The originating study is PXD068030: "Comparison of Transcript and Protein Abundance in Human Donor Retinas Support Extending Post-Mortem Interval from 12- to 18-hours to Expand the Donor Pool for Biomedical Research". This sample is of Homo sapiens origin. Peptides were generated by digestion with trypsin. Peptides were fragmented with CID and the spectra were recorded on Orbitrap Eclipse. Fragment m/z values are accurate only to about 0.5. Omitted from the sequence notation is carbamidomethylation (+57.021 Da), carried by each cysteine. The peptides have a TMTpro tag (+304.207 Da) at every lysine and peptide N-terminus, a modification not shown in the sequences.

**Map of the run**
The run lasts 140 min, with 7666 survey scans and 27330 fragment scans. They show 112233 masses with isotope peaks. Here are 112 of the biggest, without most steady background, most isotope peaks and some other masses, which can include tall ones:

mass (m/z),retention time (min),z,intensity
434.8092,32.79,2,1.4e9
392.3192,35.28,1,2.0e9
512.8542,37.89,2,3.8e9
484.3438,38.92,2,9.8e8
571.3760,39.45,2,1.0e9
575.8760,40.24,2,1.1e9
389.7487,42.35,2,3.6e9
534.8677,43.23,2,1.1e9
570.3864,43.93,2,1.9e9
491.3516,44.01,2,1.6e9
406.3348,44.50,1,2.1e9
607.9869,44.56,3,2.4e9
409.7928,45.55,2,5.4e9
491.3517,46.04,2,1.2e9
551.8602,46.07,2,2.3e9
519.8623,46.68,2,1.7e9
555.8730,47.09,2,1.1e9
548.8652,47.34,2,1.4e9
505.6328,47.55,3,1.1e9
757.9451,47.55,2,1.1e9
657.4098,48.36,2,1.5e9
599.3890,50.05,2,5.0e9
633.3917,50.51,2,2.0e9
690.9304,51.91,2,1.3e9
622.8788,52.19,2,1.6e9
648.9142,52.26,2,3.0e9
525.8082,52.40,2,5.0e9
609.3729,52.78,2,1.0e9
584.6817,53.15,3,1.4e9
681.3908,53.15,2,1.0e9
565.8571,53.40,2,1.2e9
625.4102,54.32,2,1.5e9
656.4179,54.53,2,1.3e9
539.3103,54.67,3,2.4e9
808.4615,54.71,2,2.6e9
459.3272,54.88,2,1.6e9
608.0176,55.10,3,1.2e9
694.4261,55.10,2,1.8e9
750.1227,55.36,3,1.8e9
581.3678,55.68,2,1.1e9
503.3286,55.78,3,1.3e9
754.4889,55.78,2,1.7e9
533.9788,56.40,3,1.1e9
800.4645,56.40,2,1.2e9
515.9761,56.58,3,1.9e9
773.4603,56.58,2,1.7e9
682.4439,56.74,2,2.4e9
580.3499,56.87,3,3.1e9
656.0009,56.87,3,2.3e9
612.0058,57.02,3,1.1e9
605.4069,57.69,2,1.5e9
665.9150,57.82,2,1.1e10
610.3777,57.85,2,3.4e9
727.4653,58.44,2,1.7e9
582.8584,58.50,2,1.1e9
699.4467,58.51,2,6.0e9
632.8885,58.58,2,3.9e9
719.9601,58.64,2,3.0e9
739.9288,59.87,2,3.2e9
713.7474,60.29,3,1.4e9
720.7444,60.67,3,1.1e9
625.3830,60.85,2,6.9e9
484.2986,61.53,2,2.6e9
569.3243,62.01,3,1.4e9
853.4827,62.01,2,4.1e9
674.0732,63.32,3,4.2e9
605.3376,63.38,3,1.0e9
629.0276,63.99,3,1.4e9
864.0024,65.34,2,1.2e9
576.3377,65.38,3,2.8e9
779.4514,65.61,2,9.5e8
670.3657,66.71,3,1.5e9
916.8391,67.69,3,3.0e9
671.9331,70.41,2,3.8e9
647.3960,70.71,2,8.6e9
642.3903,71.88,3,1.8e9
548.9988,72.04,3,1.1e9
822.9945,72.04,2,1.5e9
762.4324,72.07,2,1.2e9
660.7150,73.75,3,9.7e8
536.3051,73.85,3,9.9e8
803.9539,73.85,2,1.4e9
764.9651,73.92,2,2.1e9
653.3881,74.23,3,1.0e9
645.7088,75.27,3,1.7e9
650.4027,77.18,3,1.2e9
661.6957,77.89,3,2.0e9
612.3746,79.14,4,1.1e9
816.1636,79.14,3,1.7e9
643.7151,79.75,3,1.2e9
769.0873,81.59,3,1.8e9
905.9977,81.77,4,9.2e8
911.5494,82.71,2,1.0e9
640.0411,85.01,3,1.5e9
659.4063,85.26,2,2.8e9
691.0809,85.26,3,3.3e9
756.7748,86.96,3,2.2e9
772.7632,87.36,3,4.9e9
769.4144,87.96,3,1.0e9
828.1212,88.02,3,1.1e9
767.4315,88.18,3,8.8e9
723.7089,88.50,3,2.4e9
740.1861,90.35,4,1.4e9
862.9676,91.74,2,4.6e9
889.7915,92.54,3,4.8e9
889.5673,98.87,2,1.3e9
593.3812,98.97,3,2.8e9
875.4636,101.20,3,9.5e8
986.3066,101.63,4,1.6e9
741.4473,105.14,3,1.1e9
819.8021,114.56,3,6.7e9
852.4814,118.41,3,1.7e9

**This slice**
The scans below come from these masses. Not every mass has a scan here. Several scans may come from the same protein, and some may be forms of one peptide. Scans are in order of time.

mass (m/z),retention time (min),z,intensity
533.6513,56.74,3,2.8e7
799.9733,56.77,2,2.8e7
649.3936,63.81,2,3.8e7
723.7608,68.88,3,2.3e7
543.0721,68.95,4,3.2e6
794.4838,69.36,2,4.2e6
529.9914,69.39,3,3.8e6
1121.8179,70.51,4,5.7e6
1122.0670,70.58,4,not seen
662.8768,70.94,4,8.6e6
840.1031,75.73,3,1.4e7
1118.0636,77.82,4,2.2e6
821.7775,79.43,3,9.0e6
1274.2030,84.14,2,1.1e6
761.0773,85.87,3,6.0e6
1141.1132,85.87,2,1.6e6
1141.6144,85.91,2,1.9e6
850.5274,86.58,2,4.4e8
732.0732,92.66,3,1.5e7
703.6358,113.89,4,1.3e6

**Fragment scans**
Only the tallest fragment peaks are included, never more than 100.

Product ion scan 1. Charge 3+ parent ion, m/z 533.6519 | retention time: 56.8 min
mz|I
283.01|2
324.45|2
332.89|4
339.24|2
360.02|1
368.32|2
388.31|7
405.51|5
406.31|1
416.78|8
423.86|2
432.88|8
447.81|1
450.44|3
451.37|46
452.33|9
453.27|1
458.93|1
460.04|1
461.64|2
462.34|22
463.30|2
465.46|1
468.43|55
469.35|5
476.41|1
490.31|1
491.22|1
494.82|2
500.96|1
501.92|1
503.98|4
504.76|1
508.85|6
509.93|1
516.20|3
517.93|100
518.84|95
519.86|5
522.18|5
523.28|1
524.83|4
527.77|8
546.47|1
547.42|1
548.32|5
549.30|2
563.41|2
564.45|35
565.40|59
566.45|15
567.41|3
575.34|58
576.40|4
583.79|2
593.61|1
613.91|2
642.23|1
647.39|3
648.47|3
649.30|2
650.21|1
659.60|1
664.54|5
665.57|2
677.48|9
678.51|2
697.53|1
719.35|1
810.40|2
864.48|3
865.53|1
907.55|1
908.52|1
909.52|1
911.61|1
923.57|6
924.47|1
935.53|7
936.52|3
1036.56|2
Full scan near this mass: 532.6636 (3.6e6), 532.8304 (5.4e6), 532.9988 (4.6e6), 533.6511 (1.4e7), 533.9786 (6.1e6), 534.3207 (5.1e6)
Top hit: FPVTDAVNK (confident, 99%)
From: Plectin (PLEC, Q15149)
Assignments:
517.93 b7^2
565.40 y2
468.43 b6^2
451.37 y1
566.45 y2 13C
416.78 y5-18^2
432.88 b5^2
935.53 b6
508.85 b7-18^2
664.54 y3
332.89 y3^2
648.47 b3
936.52 b6 13C
864.48 b5
423.86 b5-18^2
649.30 b3 13C
665.57 y3 13C
865.53 b5 13C

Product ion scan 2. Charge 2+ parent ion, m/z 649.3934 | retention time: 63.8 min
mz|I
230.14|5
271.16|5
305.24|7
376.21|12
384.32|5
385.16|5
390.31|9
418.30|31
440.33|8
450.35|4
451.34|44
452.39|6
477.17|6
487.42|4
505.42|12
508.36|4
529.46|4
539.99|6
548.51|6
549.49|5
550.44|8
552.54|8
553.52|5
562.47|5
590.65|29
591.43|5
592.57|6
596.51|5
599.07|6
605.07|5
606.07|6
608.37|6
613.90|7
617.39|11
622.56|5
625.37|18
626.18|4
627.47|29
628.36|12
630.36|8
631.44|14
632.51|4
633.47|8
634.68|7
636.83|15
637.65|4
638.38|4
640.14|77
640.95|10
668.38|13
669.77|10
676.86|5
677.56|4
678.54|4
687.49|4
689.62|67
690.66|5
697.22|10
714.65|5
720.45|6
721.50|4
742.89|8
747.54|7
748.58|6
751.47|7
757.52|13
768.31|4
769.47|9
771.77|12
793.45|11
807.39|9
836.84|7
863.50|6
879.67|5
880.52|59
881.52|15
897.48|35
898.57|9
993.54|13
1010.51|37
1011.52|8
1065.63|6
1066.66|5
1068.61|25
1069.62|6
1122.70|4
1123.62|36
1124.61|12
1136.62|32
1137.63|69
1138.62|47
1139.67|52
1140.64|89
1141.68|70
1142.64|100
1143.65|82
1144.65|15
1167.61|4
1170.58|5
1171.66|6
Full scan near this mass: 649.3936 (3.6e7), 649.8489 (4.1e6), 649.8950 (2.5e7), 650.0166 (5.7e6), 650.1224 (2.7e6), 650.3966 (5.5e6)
Top hit: LSYTQLLR (probable, 95%)
From: Plectin (PLEC, Q15149)
Assignments:
640.14 prec-18^2
880.52 y7
1010.51 b6
1123.62 b7
897.48 b5
418.30 b1
881.52 y7 13C
668.38 b3
993.54 b6-17
505.42 b2
1124.61 b7 13C
793.45 y6
769.47 b4
390.31 a1
898.57 b5 13C
1011.52 b6 13C
630.36 y5
751.47 b4-18
863.50 y7-17
271.16 y2-17
384.32 y3-17

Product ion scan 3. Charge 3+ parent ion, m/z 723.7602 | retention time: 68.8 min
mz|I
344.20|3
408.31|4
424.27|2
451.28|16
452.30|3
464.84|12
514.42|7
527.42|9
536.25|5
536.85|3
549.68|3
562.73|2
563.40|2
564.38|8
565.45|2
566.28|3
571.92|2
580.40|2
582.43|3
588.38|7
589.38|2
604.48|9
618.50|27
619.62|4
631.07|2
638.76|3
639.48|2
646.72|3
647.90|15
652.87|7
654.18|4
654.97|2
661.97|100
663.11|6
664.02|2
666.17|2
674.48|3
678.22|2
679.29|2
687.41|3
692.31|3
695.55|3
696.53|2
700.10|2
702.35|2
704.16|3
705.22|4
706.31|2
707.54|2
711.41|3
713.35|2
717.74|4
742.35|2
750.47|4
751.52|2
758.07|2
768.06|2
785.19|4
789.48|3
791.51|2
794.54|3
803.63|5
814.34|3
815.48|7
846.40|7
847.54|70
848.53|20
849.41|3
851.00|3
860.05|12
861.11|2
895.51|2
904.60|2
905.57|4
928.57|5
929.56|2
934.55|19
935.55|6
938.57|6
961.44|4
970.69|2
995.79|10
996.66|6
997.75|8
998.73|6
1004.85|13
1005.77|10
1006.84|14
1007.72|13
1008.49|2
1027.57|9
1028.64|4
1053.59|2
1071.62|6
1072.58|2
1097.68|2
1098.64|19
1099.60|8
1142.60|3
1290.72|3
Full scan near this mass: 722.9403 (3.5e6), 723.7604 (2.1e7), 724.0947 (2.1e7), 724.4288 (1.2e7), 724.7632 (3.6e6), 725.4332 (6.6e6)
Top hit: GPEVQLVAHSPWLK (confident, 99%)
From: Complement C4-A (C4A, P0C0L4) (or a close relative)
Assignments:
661.97 b10^2
847.54 y4
618.50 b9^2
848.53 y4 13C
1098.64 b8
934.55 y5
451.28 y1
464.84 b6^2
860.05 b13^2
1027.57 b7
564.38 y2
1099.60 b8 13C
815.48 b5
588.38 b3
1071.62 y6
935.55 y5 13C
928.57 b6
750.47 y3
1028.64 b7 13C
687.41 b4
1142.60 y7
452.30 y1 13C
1072.58 y6 13C
791.51 y11^2
1053.59 y6-18
571.92 y7^2
589.38 b3 13C
929.56 b6 13C
751.52 y3 13C
565.45 y2 13C

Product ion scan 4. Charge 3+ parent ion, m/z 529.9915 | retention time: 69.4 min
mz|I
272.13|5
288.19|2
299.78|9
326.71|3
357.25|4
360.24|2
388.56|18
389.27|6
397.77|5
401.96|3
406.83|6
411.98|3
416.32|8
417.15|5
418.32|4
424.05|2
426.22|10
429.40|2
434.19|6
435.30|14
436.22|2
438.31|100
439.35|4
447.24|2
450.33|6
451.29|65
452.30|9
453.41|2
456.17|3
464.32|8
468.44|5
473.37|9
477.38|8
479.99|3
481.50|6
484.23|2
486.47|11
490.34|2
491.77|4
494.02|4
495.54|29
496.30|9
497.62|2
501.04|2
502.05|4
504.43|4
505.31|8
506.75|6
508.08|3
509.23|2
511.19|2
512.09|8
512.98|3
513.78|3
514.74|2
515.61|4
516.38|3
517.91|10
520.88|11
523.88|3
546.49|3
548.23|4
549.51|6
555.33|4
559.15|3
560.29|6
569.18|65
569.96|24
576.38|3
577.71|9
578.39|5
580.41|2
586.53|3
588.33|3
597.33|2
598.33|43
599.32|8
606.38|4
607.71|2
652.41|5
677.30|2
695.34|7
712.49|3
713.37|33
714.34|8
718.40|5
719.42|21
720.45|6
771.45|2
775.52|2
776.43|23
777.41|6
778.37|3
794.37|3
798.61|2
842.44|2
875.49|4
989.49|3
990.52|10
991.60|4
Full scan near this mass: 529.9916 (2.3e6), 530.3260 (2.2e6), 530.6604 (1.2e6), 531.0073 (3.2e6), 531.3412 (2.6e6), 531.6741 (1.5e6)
Top hit: ISTIGVDFK (confident, 99%)
From: Ras-related protein Rab-1A (RAB1A, P62820) (or a close relative)
Assignments:
438.31 b6^2
451.29 y1
569.18 b8^2
598.33 y2
713.37 y3
776.43 b5
719.42 b4
388.56 b5^2
435.30 y5^2
990.52 b7
426.22 y5-18^2
299.78 y2^2
452.30 y1 13C
505.31 b2
477.38 a2
714.34 y3 13C
599.32 y2 13C
695.34 y3-18
777.41 b5 13C
720.45 b4 13C
578.39 a3
991.60 b7 13C
606.38 b3
875.49 b6
491.77 y6^2
588.33 b3-18

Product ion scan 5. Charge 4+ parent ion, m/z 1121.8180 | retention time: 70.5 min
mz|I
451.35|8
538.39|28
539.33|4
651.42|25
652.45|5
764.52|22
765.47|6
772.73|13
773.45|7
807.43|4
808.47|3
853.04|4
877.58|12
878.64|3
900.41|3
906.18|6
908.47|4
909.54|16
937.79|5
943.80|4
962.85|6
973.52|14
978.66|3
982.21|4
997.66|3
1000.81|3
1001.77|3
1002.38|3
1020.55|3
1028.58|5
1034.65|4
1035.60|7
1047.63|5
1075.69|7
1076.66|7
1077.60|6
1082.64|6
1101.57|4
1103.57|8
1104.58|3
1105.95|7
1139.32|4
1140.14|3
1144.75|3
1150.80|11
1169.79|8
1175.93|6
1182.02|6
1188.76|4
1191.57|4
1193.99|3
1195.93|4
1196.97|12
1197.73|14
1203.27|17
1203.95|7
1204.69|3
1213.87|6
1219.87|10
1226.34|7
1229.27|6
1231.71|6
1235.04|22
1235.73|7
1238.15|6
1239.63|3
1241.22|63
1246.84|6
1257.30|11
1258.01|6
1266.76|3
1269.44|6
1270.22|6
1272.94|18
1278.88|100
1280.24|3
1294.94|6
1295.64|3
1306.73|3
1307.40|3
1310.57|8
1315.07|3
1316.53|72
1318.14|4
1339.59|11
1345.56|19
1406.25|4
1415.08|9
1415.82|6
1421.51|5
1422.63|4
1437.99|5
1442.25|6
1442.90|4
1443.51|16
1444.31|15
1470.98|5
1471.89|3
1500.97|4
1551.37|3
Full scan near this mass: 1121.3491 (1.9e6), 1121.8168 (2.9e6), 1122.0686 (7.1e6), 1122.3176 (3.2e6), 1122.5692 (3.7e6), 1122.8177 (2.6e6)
Top hit: KECENCDCLQGFQLTHSLGGGTGSGM(ox)GTLLISK (confident, 99%)
From: Tubulin beta-3 chain (TUBB3, Q13509)
Assignments:
1278.88 b30^3
1316.53 b31^3
1241.22 b29^3
538.39 y2
651.42 y3
764.52 y4
1345.56 b32^3
1203.27 b28^3
909.54 b9^2
1443.51 b19^2
973.52 b10^2
772.73 b7^2
877.58 y5
1150.80 b26^3
1415.08 b18^2
451.35 y1
1035.60 y7
765.47 y4 13C
652.45 y3 13C
539.33 y2 13C
878.64 y5 13C
1239.63 y9
978.66 y6

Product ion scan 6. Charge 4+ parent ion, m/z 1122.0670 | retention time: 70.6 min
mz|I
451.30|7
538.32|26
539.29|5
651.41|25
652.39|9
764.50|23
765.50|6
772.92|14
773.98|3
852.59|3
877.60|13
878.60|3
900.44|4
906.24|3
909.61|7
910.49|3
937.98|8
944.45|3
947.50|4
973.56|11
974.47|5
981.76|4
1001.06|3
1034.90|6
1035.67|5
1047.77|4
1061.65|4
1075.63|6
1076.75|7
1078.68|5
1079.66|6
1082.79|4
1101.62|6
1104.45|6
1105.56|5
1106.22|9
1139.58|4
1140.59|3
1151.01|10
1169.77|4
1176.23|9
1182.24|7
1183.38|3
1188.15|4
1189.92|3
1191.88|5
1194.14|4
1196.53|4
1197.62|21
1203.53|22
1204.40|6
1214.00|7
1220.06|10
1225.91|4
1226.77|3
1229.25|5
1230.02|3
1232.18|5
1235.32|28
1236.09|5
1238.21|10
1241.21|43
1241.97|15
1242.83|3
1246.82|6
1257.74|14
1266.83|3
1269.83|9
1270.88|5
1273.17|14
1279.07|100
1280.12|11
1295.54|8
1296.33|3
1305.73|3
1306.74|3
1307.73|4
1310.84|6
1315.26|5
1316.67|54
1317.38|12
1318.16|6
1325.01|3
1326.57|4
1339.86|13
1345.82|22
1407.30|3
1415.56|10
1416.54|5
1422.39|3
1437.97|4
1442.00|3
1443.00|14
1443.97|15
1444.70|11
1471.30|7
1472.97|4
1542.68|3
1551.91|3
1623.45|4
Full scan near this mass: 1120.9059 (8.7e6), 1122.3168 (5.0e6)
Top hit: KECENCDCLQGFQLTHSLGGGTGSGM(ox)GTLLISK selected as M+1 (likely, 65%); KECENCDCLQGFQ(deam)LTHSLGGGTGSGM(ox)GTLLISK (unlikely, 15%); other (unlikely, 20%)
From: Tubulin beta-3 chain (TUBB3, Q13509), if the peptide is right
Assignments under the best match:
1279.07 b30^3
1316.67 b31^3
1241.21 b29^3
538.32 y2
651.41 y3
764.50 y4
1203.53 b28^3
1443.97 b19^2
772.92 b7^2
877.60 y5
973.56 b10^2
1415.56 b18^2
652.39 y3 13C
1269.83 b5
451.30 y1
765.50 y4 13C
539.29 y2 13C
1270.88 b5 13C
1315.26 b16^2
1623.45 b24^2
878.60 y5 13C

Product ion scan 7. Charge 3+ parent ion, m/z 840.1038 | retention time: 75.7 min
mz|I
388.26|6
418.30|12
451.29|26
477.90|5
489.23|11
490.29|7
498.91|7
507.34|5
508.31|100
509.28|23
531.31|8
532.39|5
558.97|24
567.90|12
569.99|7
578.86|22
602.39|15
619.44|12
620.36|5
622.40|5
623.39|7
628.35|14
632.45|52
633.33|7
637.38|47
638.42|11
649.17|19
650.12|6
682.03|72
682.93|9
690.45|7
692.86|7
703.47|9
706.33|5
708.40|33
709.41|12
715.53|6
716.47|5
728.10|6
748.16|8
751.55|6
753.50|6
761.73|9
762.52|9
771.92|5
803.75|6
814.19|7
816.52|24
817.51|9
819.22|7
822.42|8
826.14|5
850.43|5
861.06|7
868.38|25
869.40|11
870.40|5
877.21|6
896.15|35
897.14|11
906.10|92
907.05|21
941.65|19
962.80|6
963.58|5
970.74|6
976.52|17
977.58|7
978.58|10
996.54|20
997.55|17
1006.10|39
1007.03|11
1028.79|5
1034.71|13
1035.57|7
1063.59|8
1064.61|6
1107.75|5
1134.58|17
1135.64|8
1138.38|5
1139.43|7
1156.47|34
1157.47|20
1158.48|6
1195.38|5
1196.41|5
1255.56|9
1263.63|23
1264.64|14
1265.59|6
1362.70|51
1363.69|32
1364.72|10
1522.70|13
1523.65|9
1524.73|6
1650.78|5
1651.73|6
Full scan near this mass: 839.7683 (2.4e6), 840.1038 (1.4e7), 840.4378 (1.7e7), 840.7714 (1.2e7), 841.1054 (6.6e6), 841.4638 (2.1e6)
Top hit: LLATLCSAEVCQCAEGK (confident, 99%)
From: Complement C4-A (C4A, P0C0L4) (or a close relative)
Assignments:
508.31 y2
906.10 b13^2
682.03 b10^2
632.45 b9^2
1362.70 b10
637.38 y3
1006.10 b15^2
1156.47 y7
708.40 y4
1363.69 b10 13C
451.29 y1
868.38 y5
816.52 b5
558.97 b8-18^2
1263.63 b9
509.28 y2 13C
578.86 y7^2
996.54 y6
1157.47 y7 13C
941.65 b14^2
976.52 b6
1134.58 b8
602.39 b3
1264.64 b9 13C
628.35 y8^2
1034.71 b16^2
1522.70 b11
567.90 b8^2
418.30 b1
619.44 y8-18^2 or y3-18
709.41 y4 13C
638.42 y3 13C
869.40 y5 13C
761.73 b11^2
817.51 b5 13C
1523.65 b11 13C
1255.56 y8
703.47 b4
531.31 b2
1135.64 b8 13C
1063.59 b7
977.58 b6 13C
498.91 y6^2
690.45 y4-18
1139.43 y7-17
692.86 y9^2
623.39 b9-18^2
1064.61 b7 13C
1651.73 b12 13C
1650.78 b12
826.14 b12^2
850.43 y5-18
771.92 y11^2

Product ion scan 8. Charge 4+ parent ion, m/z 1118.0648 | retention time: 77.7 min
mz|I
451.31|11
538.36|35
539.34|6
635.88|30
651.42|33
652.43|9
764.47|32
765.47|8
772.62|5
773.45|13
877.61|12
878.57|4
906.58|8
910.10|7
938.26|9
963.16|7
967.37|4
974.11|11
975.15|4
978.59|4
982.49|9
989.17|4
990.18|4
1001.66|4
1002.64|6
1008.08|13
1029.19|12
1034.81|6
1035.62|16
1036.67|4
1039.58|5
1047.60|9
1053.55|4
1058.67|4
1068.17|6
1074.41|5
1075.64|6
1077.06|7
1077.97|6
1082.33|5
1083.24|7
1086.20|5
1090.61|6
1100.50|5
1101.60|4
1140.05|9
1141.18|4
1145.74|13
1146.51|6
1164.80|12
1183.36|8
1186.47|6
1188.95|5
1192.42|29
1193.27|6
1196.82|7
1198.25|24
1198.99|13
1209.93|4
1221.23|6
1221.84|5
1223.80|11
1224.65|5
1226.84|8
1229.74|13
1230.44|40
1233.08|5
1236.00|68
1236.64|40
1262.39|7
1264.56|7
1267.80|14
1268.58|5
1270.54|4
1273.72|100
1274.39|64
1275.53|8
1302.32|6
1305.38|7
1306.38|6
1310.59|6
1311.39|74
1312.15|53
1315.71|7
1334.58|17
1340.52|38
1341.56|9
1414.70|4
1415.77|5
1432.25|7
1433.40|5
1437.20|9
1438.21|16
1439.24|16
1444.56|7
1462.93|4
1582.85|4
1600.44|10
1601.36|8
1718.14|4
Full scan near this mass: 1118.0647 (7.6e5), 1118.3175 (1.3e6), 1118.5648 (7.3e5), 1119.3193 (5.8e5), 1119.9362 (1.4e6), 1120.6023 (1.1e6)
Relative to scan 5, the neutral mass is about 15.01 Da lighter. The peaks in common include scan 5's y1, y2, y3, y4, y5, y6 and y7. Shifted by that mass, divided by the ion's charge: scan 5's b26^3 to 1145.74, b28^3 to 1198.25, b29^3 to 1236.00, b30^3 to 1273.72, b31^3 to 1311.39.
Top hit: KECEN(deam)CDCLQGFQLTHSLGGGTGSGMGTLLISK (probable, 95%)
From: Tubulin beta-3 chain (TUBB3, Q13509)
Assignments:
1273.72 b30^3
1311.39 b31^3
1236.00 b29^3
1340.52 b32^3
538.36 y2
651.42 y3
764.47 y4
635.88 b5^2
1198.25 b28^3
1035.62 y7
773.45 b7^2
1145.74 b26^3
877.61 y5
1164.80 b27^3
451.31 y1
1223.80 y9
974.11 b10^2
1600.44 y28^2
1140.05 b13^2
652.43 y3 13C
982.49 b20^3
765.47 y4 13C
906.58 b17^3
1315.71 b16^2
1262.39 y23^2
539.34 y2 13C
1415.77 b18^2
1039.58 y19^2
878.57 y5 13C
1582.85 y14
1036.67 y7 13C
989.17 y18^2
1462.93 y26^2
978.59 y6

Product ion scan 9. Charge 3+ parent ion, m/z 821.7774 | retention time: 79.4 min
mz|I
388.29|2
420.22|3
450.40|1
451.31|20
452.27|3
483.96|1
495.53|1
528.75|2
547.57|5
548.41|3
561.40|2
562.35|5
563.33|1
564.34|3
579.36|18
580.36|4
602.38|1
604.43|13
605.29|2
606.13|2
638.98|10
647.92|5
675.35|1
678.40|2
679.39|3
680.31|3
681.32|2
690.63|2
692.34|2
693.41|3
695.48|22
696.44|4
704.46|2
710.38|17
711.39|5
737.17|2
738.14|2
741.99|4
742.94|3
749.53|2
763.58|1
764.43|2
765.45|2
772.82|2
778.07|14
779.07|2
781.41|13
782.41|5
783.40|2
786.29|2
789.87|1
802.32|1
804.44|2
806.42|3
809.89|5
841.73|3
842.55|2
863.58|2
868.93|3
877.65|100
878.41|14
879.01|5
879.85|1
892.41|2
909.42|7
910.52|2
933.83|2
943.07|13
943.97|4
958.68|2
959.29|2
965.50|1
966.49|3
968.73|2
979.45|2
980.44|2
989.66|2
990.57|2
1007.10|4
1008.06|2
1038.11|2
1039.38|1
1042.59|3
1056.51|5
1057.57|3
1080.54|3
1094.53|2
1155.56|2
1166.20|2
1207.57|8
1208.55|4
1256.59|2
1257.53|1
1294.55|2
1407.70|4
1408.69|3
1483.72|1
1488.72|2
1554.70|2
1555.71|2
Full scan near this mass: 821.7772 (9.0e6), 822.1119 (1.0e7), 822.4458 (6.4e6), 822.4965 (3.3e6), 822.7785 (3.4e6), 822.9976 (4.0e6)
Top hit: DPYTGQQISLFQAMQK (confident, 99%)
From: Plectin (PLEC, Q15149) (or a close relative)
Assignments:
877.65 b13^2
695.48 b10-18^2
451.31 y1
579.36 y2
710.38 y3
778.07 b11^2
781.41 y4 or b4
943.07 b14^2
604.43 b8^2
638.98 b9-18^2
1207.57 b8
909.42 y5
711.39 y3 13C
647.92 b9^2
562.35 y2-17
1056.51 y6
1407.70 b10
1208.55 b8 13C
1007.10 b15^2
580.36 y2 13C
452.27 y1 13C
680.31 b3
420.22 b1
1408.69 b10 13C
966.49 b6
1057.57 y6 13C
693.41 y3-17
764.43 y4-17
1555.71 b11 13C
910.52 y5 13C
749.53 y10^2
1554.70 b11
704.46 b10^2
681.32 b3 13C
563.33 y2-17 13C

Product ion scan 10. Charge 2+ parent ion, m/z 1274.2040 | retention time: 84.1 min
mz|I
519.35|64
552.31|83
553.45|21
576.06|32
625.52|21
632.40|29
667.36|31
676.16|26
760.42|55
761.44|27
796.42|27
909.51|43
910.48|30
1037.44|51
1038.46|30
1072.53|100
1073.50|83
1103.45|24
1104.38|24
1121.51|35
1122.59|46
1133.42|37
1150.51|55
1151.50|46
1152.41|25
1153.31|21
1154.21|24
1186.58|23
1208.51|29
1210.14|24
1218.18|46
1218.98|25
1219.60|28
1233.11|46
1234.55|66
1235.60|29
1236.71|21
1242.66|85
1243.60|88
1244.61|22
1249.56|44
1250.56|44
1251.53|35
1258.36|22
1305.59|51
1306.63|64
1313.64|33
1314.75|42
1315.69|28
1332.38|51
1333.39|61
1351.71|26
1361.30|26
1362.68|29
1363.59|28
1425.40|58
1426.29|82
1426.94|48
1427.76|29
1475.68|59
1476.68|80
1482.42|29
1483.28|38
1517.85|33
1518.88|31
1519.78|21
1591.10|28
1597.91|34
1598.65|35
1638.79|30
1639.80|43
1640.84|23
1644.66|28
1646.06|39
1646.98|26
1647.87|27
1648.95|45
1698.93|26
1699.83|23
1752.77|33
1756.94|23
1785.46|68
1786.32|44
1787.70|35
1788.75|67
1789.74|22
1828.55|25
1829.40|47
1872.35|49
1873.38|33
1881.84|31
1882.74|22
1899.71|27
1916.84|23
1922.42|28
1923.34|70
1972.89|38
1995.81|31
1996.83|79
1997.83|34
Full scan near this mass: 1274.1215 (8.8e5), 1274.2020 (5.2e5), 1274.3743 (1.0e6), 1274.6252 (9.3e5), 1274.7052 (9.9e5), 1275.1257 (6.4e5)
Top hit: TLLQGSGCLAGIYLEDTK (confident, 99%)
From: Plectin (PLEC, Q15149)
Assignments:
1072.53 y6
1242.66 y8
552.31 y2
1073.50 y6 13C
1234.55 b9
519.35 b2
1475.68 b12
760.42 b4
1305.59 b10
1426.94 y10
909.51 y5
1787.70 y14
1121.51 b8
1313.64 y9
1995.81 b16
667.36 y3
910.48 y5 13C
1638.79 b13
1427.76 y10 13C
1362.68 b11
1235.60 b9 13C
632.40 b3
1363.59 b11 13C
761.44 b4 13C
796.42 y4
1104.38 b8-17
1103.45 b8-18
553.45 y2 13C

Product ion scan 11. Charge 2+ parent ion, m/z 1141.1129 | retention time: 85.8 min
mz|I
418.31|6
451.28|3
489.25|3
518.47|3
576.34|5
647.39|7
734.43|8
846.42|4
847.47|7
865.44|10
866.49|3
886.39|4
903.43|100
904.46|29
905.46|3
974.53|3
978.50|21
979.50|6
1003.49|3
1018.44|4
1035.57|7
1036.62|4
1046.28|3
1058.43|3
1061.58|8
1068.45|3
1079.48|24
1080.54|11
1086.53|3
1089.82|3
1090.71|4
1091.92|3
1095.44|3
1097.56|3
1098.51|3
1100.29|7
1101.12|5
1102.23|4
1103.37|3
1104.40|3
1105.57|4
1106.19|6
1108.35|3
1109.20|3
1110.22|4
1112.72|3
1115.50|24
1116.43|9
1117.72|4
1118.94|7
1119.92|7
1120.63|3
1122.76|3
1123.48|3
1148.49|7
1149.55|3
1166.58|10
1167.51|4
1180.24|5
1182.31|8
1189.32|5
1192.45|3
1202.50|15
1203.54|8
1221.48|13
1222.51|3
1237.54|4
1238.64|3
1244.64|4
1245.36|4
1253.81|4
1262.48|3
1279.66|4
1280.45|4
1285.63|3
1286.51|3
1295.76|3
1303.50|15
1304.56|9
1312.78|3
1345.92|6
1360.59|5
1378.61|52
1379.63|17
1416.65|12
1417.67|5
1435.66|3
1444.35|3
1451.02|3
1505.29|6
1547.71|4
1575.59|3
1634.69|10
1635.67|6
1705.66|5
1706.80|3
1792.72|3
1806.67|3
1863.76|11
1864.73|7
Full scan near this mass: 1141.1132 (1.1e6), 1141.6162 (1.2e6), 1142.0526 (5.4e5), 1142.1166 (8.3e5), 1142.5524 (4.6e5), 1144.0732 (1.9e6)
Top hit: LGTASMLTSPDGPFINLSR (confident, 99%)
From: Tetratricopeptide repeat protein 8 (TTC8, Q8TAM2)
Assignments:
903.43 y8
1378.61 b11
904.46 y8 13C
1079.48 b8
1115.50 y10
978.50 b7
1379.63 b11 13C
1202.50 y11
1303.50 y12
1416.65 y13
1863.76 y18
1080.54 b8 13C
865.44 b6
1166.58 b9
1634.69 y15
1304.56 y12 13C
1116.43 y10 13C
734.43 b5
1203.54 y11 13C
1061.58 b8-18
1148.49 b9-18
847.47 b6-18
647.39 b4
1864.73 y18 13C
979.50 b7 13C
418.31 b1
1635.67 y15 13C
576.34 b3
1360.59 b11-18
1547.71 y14
1018.44 y9
1167.51 b9 13C
846.42 y7
886.39 y8-17
1286.51 y12-17
1097.56 y10-18
489.25 y4
1285.63 y12-18
1149.55 b9-18 13C
866.49 b6 13C
1435.66 b12

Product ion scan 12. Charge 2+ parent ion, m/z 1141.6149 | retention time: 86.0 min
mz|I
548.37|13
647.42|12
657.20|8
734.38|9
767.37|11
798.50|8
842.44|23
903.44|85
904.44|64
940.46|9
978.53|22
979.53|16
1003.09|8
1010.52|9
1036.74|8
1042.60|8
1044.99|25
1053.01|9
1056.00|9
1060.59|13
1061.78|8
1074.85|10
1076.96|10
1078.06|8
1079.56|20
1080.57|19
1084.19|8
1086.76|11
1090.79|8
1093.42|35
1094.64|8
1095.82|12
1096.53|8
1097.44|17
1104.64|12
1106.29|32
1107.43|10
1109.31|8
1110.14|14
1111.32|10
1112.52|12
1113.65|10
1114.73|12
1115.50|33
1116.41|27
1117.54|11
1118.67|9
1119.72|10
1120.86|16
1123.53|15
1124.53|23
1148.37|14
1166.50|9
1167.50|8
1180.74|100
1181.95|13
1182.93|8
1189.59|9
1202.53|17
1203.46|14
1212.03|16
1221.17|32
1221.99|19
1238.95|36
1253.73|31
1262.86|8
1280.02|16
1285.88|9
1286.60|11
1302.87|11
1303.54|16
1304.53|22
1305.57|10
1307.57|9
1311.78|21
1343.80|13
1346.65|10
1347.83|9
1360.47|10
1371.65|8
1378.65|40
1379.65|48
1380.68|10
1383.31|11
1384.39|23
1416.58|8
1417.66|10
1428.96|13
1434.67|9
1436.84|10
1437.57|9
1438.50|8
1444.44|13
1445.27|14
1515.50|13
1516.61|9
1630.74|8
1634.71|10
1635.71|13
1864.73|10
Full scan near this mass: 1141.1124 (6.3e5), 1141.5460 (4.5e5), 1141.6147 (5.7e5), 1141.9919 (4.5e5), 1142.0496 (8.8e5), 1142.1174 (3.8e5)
Top hit: LGTASMLTSPDGPFINLSR selected as M+1 (probable, 90%)
From: Tetratricopeptide repeat protein 8 (TTC8, Q8TAM2)
Assignments:
903.44 y8
904.44 y8 13C
1378.65 b11
1115.50 y10
1116.41 y10 13C
978.53 b7
1079.56 b8
1202.53 y11
1303.54 y12
979.53 b7 13C
1203.46 y11 13C
548.37 a3
647.42 b4
1286.60 y12-17
1417.66 b12-18
1634.71 y15
1166.50 b9
734.38 b5
1416.58 y13
1167.50 b9 13C

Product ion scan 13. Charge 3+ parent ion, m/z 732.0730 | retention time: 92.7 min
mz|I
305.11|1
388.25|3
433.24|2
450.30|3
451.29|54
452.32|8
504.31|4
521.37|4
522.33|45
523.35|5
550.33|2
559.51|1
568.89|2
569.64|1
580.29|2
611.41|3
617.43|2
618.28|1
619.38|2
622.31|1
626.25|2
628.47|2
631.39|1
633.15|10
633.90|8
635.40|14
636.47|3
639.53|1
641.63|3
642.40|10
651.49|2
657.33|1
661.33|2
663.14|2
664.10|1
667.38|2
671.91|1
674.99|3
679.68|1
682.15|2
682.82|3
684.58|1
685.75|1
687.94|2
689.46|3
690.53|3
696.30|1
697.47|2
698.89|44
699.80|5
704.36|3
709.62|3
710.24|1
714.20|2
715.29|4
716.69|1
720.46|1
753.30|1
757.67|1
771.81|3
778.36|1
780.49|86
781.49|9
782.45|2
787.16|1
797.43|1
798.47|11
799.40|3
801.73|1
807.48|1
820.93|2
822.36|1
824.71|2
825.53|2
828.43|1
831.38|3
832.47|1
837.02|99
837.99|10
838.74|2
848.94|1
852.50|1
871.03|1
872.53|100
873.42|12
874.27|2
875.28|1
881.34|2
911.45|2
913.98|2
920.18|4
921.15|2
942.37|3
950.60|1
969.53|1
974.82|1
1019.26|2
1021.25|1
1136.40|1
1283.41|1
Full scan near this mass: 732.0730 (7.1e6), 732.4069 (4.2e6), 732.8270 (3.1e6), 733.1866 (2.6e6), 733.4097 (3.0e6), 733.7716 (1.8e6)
Top hit: QQEMVDTFLYLAK (confident, 99%)
From: Tetratricopeptide repeat protein 8 (TTC8, Q8TAM2)
Assignments:
872.53 b12^2
837.02 b11^2
780.49 b10^2 or y4-18
451.29 y1
522.33 y2
698.89 b9^2
635.40 y3
798.47 y4
642.40 b8^2
633.15 b8-18^2
452.32 y1 13C
523.35 y2 13C
504.31 y2-18
799.40 y4 13C
636.47 y3 13C
568.89 b7^2
617.43 y3-18

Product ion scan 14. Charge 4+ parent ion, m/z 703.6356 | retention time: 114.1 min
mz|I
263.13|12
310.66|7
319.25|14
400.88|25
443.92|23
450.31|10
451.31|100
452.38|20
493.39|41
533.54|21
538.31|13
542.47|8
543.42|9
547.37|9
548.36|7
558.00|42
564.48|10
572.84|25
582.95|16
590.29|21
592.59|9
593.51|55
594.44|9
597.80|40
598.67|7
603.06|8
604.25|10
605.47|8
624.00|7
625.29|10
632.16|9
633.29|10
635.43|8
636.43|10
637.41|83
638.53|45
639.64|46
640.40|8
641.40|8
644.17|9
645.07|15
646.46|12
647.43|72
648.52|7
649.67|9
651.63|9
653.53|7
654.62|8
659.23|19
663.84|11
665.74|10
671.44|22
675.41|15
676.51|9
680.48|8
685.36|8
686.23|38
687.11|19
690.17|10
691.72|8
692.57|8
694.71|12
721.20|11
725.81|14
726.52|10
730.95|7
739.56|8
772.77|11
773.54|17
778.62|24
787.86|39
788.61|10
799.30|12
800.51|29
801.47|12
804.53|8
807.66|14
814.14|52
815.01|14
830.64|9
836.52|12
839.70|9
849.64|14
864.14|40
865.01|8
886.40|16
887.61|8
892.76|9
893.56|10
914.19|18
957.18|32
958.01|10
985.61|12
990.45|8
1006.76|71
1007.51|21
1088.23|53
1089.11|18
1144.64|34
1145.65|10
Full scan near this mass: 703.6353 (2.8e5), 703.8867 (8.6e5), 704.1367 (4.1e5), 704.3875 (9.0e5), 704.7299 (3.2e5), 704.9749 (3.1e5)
Top hit: LEPELVEAWNQLGEVYWK (confident, 99%)
From: Tetratricopeptide repeat protein 5 (TTC5, Q8N0Z6)
Assignments:
451.31 y1
637.41 y2
1006.76 b15^2
1088.23 b16^2
814.14 y10^2
638.53 y2 13C
864.14 b12^2
686.23 b9^2
957.18 b14^2
800.51 y3
452.38 y1 13C
914.19 y12^2
773.54 b4
886.40 b5
849.64 y11^2
807.66 b11^2
801.47 y3 13C
985.61 b6
721.20 y9^2
892.76 b13^2
547.37 b2

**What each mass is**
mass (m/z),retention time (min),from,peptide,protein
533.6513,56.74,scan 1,FPVTDAVNK,PLEC
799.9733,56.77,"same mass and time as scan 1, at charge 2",FPVTDAVNK,PLEC
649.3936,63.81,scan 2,LSYTQLLR,PLEC
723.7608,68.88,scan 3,GPEVQLVAHSPWLK,C4A (or a close relative)
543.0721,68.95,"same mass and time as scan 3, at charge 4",GPEVQLVAHSPWLK,C4A (or a close relative)
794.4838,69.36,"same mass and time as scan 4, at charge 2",ISTIGVDFK,RAB1A (or a close relative)
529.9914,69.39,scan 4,ISTIGVDFK,RAB1A (or a close relative)
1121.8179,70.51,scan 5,KECENCDCLQGFQLTHSLGGGTGSGM(ox)GTLLISK,TUBB3
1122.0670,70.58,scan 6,KECENCDCLQGFQLTHSLGGGTGSGM(ox)GTLLISK selected as M+1 (uncertain),"TUBB3, if the peptide is right"
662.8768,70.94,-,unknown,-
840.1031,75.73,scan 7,LLATLCSAEVCQCAEGK,C4A (or a close relative)
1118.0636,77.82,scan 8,KECEN(deam)CDCLQGFQLTHSLGGGTGSGMGTLLISK,TUBB3
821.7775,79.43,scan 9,DPYTGQQISLFQAMQK,PLEC (or a close relative)
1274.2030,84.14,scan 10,TLLQGSGCLAGIYLEDTK,PLEC
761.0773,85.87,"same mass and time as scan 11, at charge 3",LGTASMLTSPDGPFINLSR,TTC8
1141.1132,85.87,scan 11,LGTASMLTSPDGPFINLSR,TTC8
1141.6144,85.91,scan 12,LGTASMLTSPDGPFINLSR selected as M+1,TTC8
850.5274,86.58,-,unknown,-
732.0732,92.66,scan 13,QQEMVDTFLYLAK,TTC8
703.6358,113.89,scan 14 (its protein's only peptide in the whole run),LEPELVEAWNQLGEVYWK,TTC5 (rests on one peptide)

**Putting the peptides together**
- Scans 1, 2, 9 and 10: 4 peptides of Plectin (PLEC, Q15149). These scans cover residues 2916-2931, 3486-3503, 3992-3999 and 4467-4475 of its 4684 residues. 1 of the peptides could also come from a close relative.
- Scans 3 and 7: 2 peptides of Complement C4-A (C4A, P0C0L4). These scans cover residues 105-118 and 1578-1594 of its 1744 residues. Each could also come from a close relative.
- Scans 11, 12 and 13: 2 peptides of Tetratricopeptide repeat protein 8 (TTC8, Q8TAM2). These scans cover residues 161-179 and 280-292 of its 541 residues.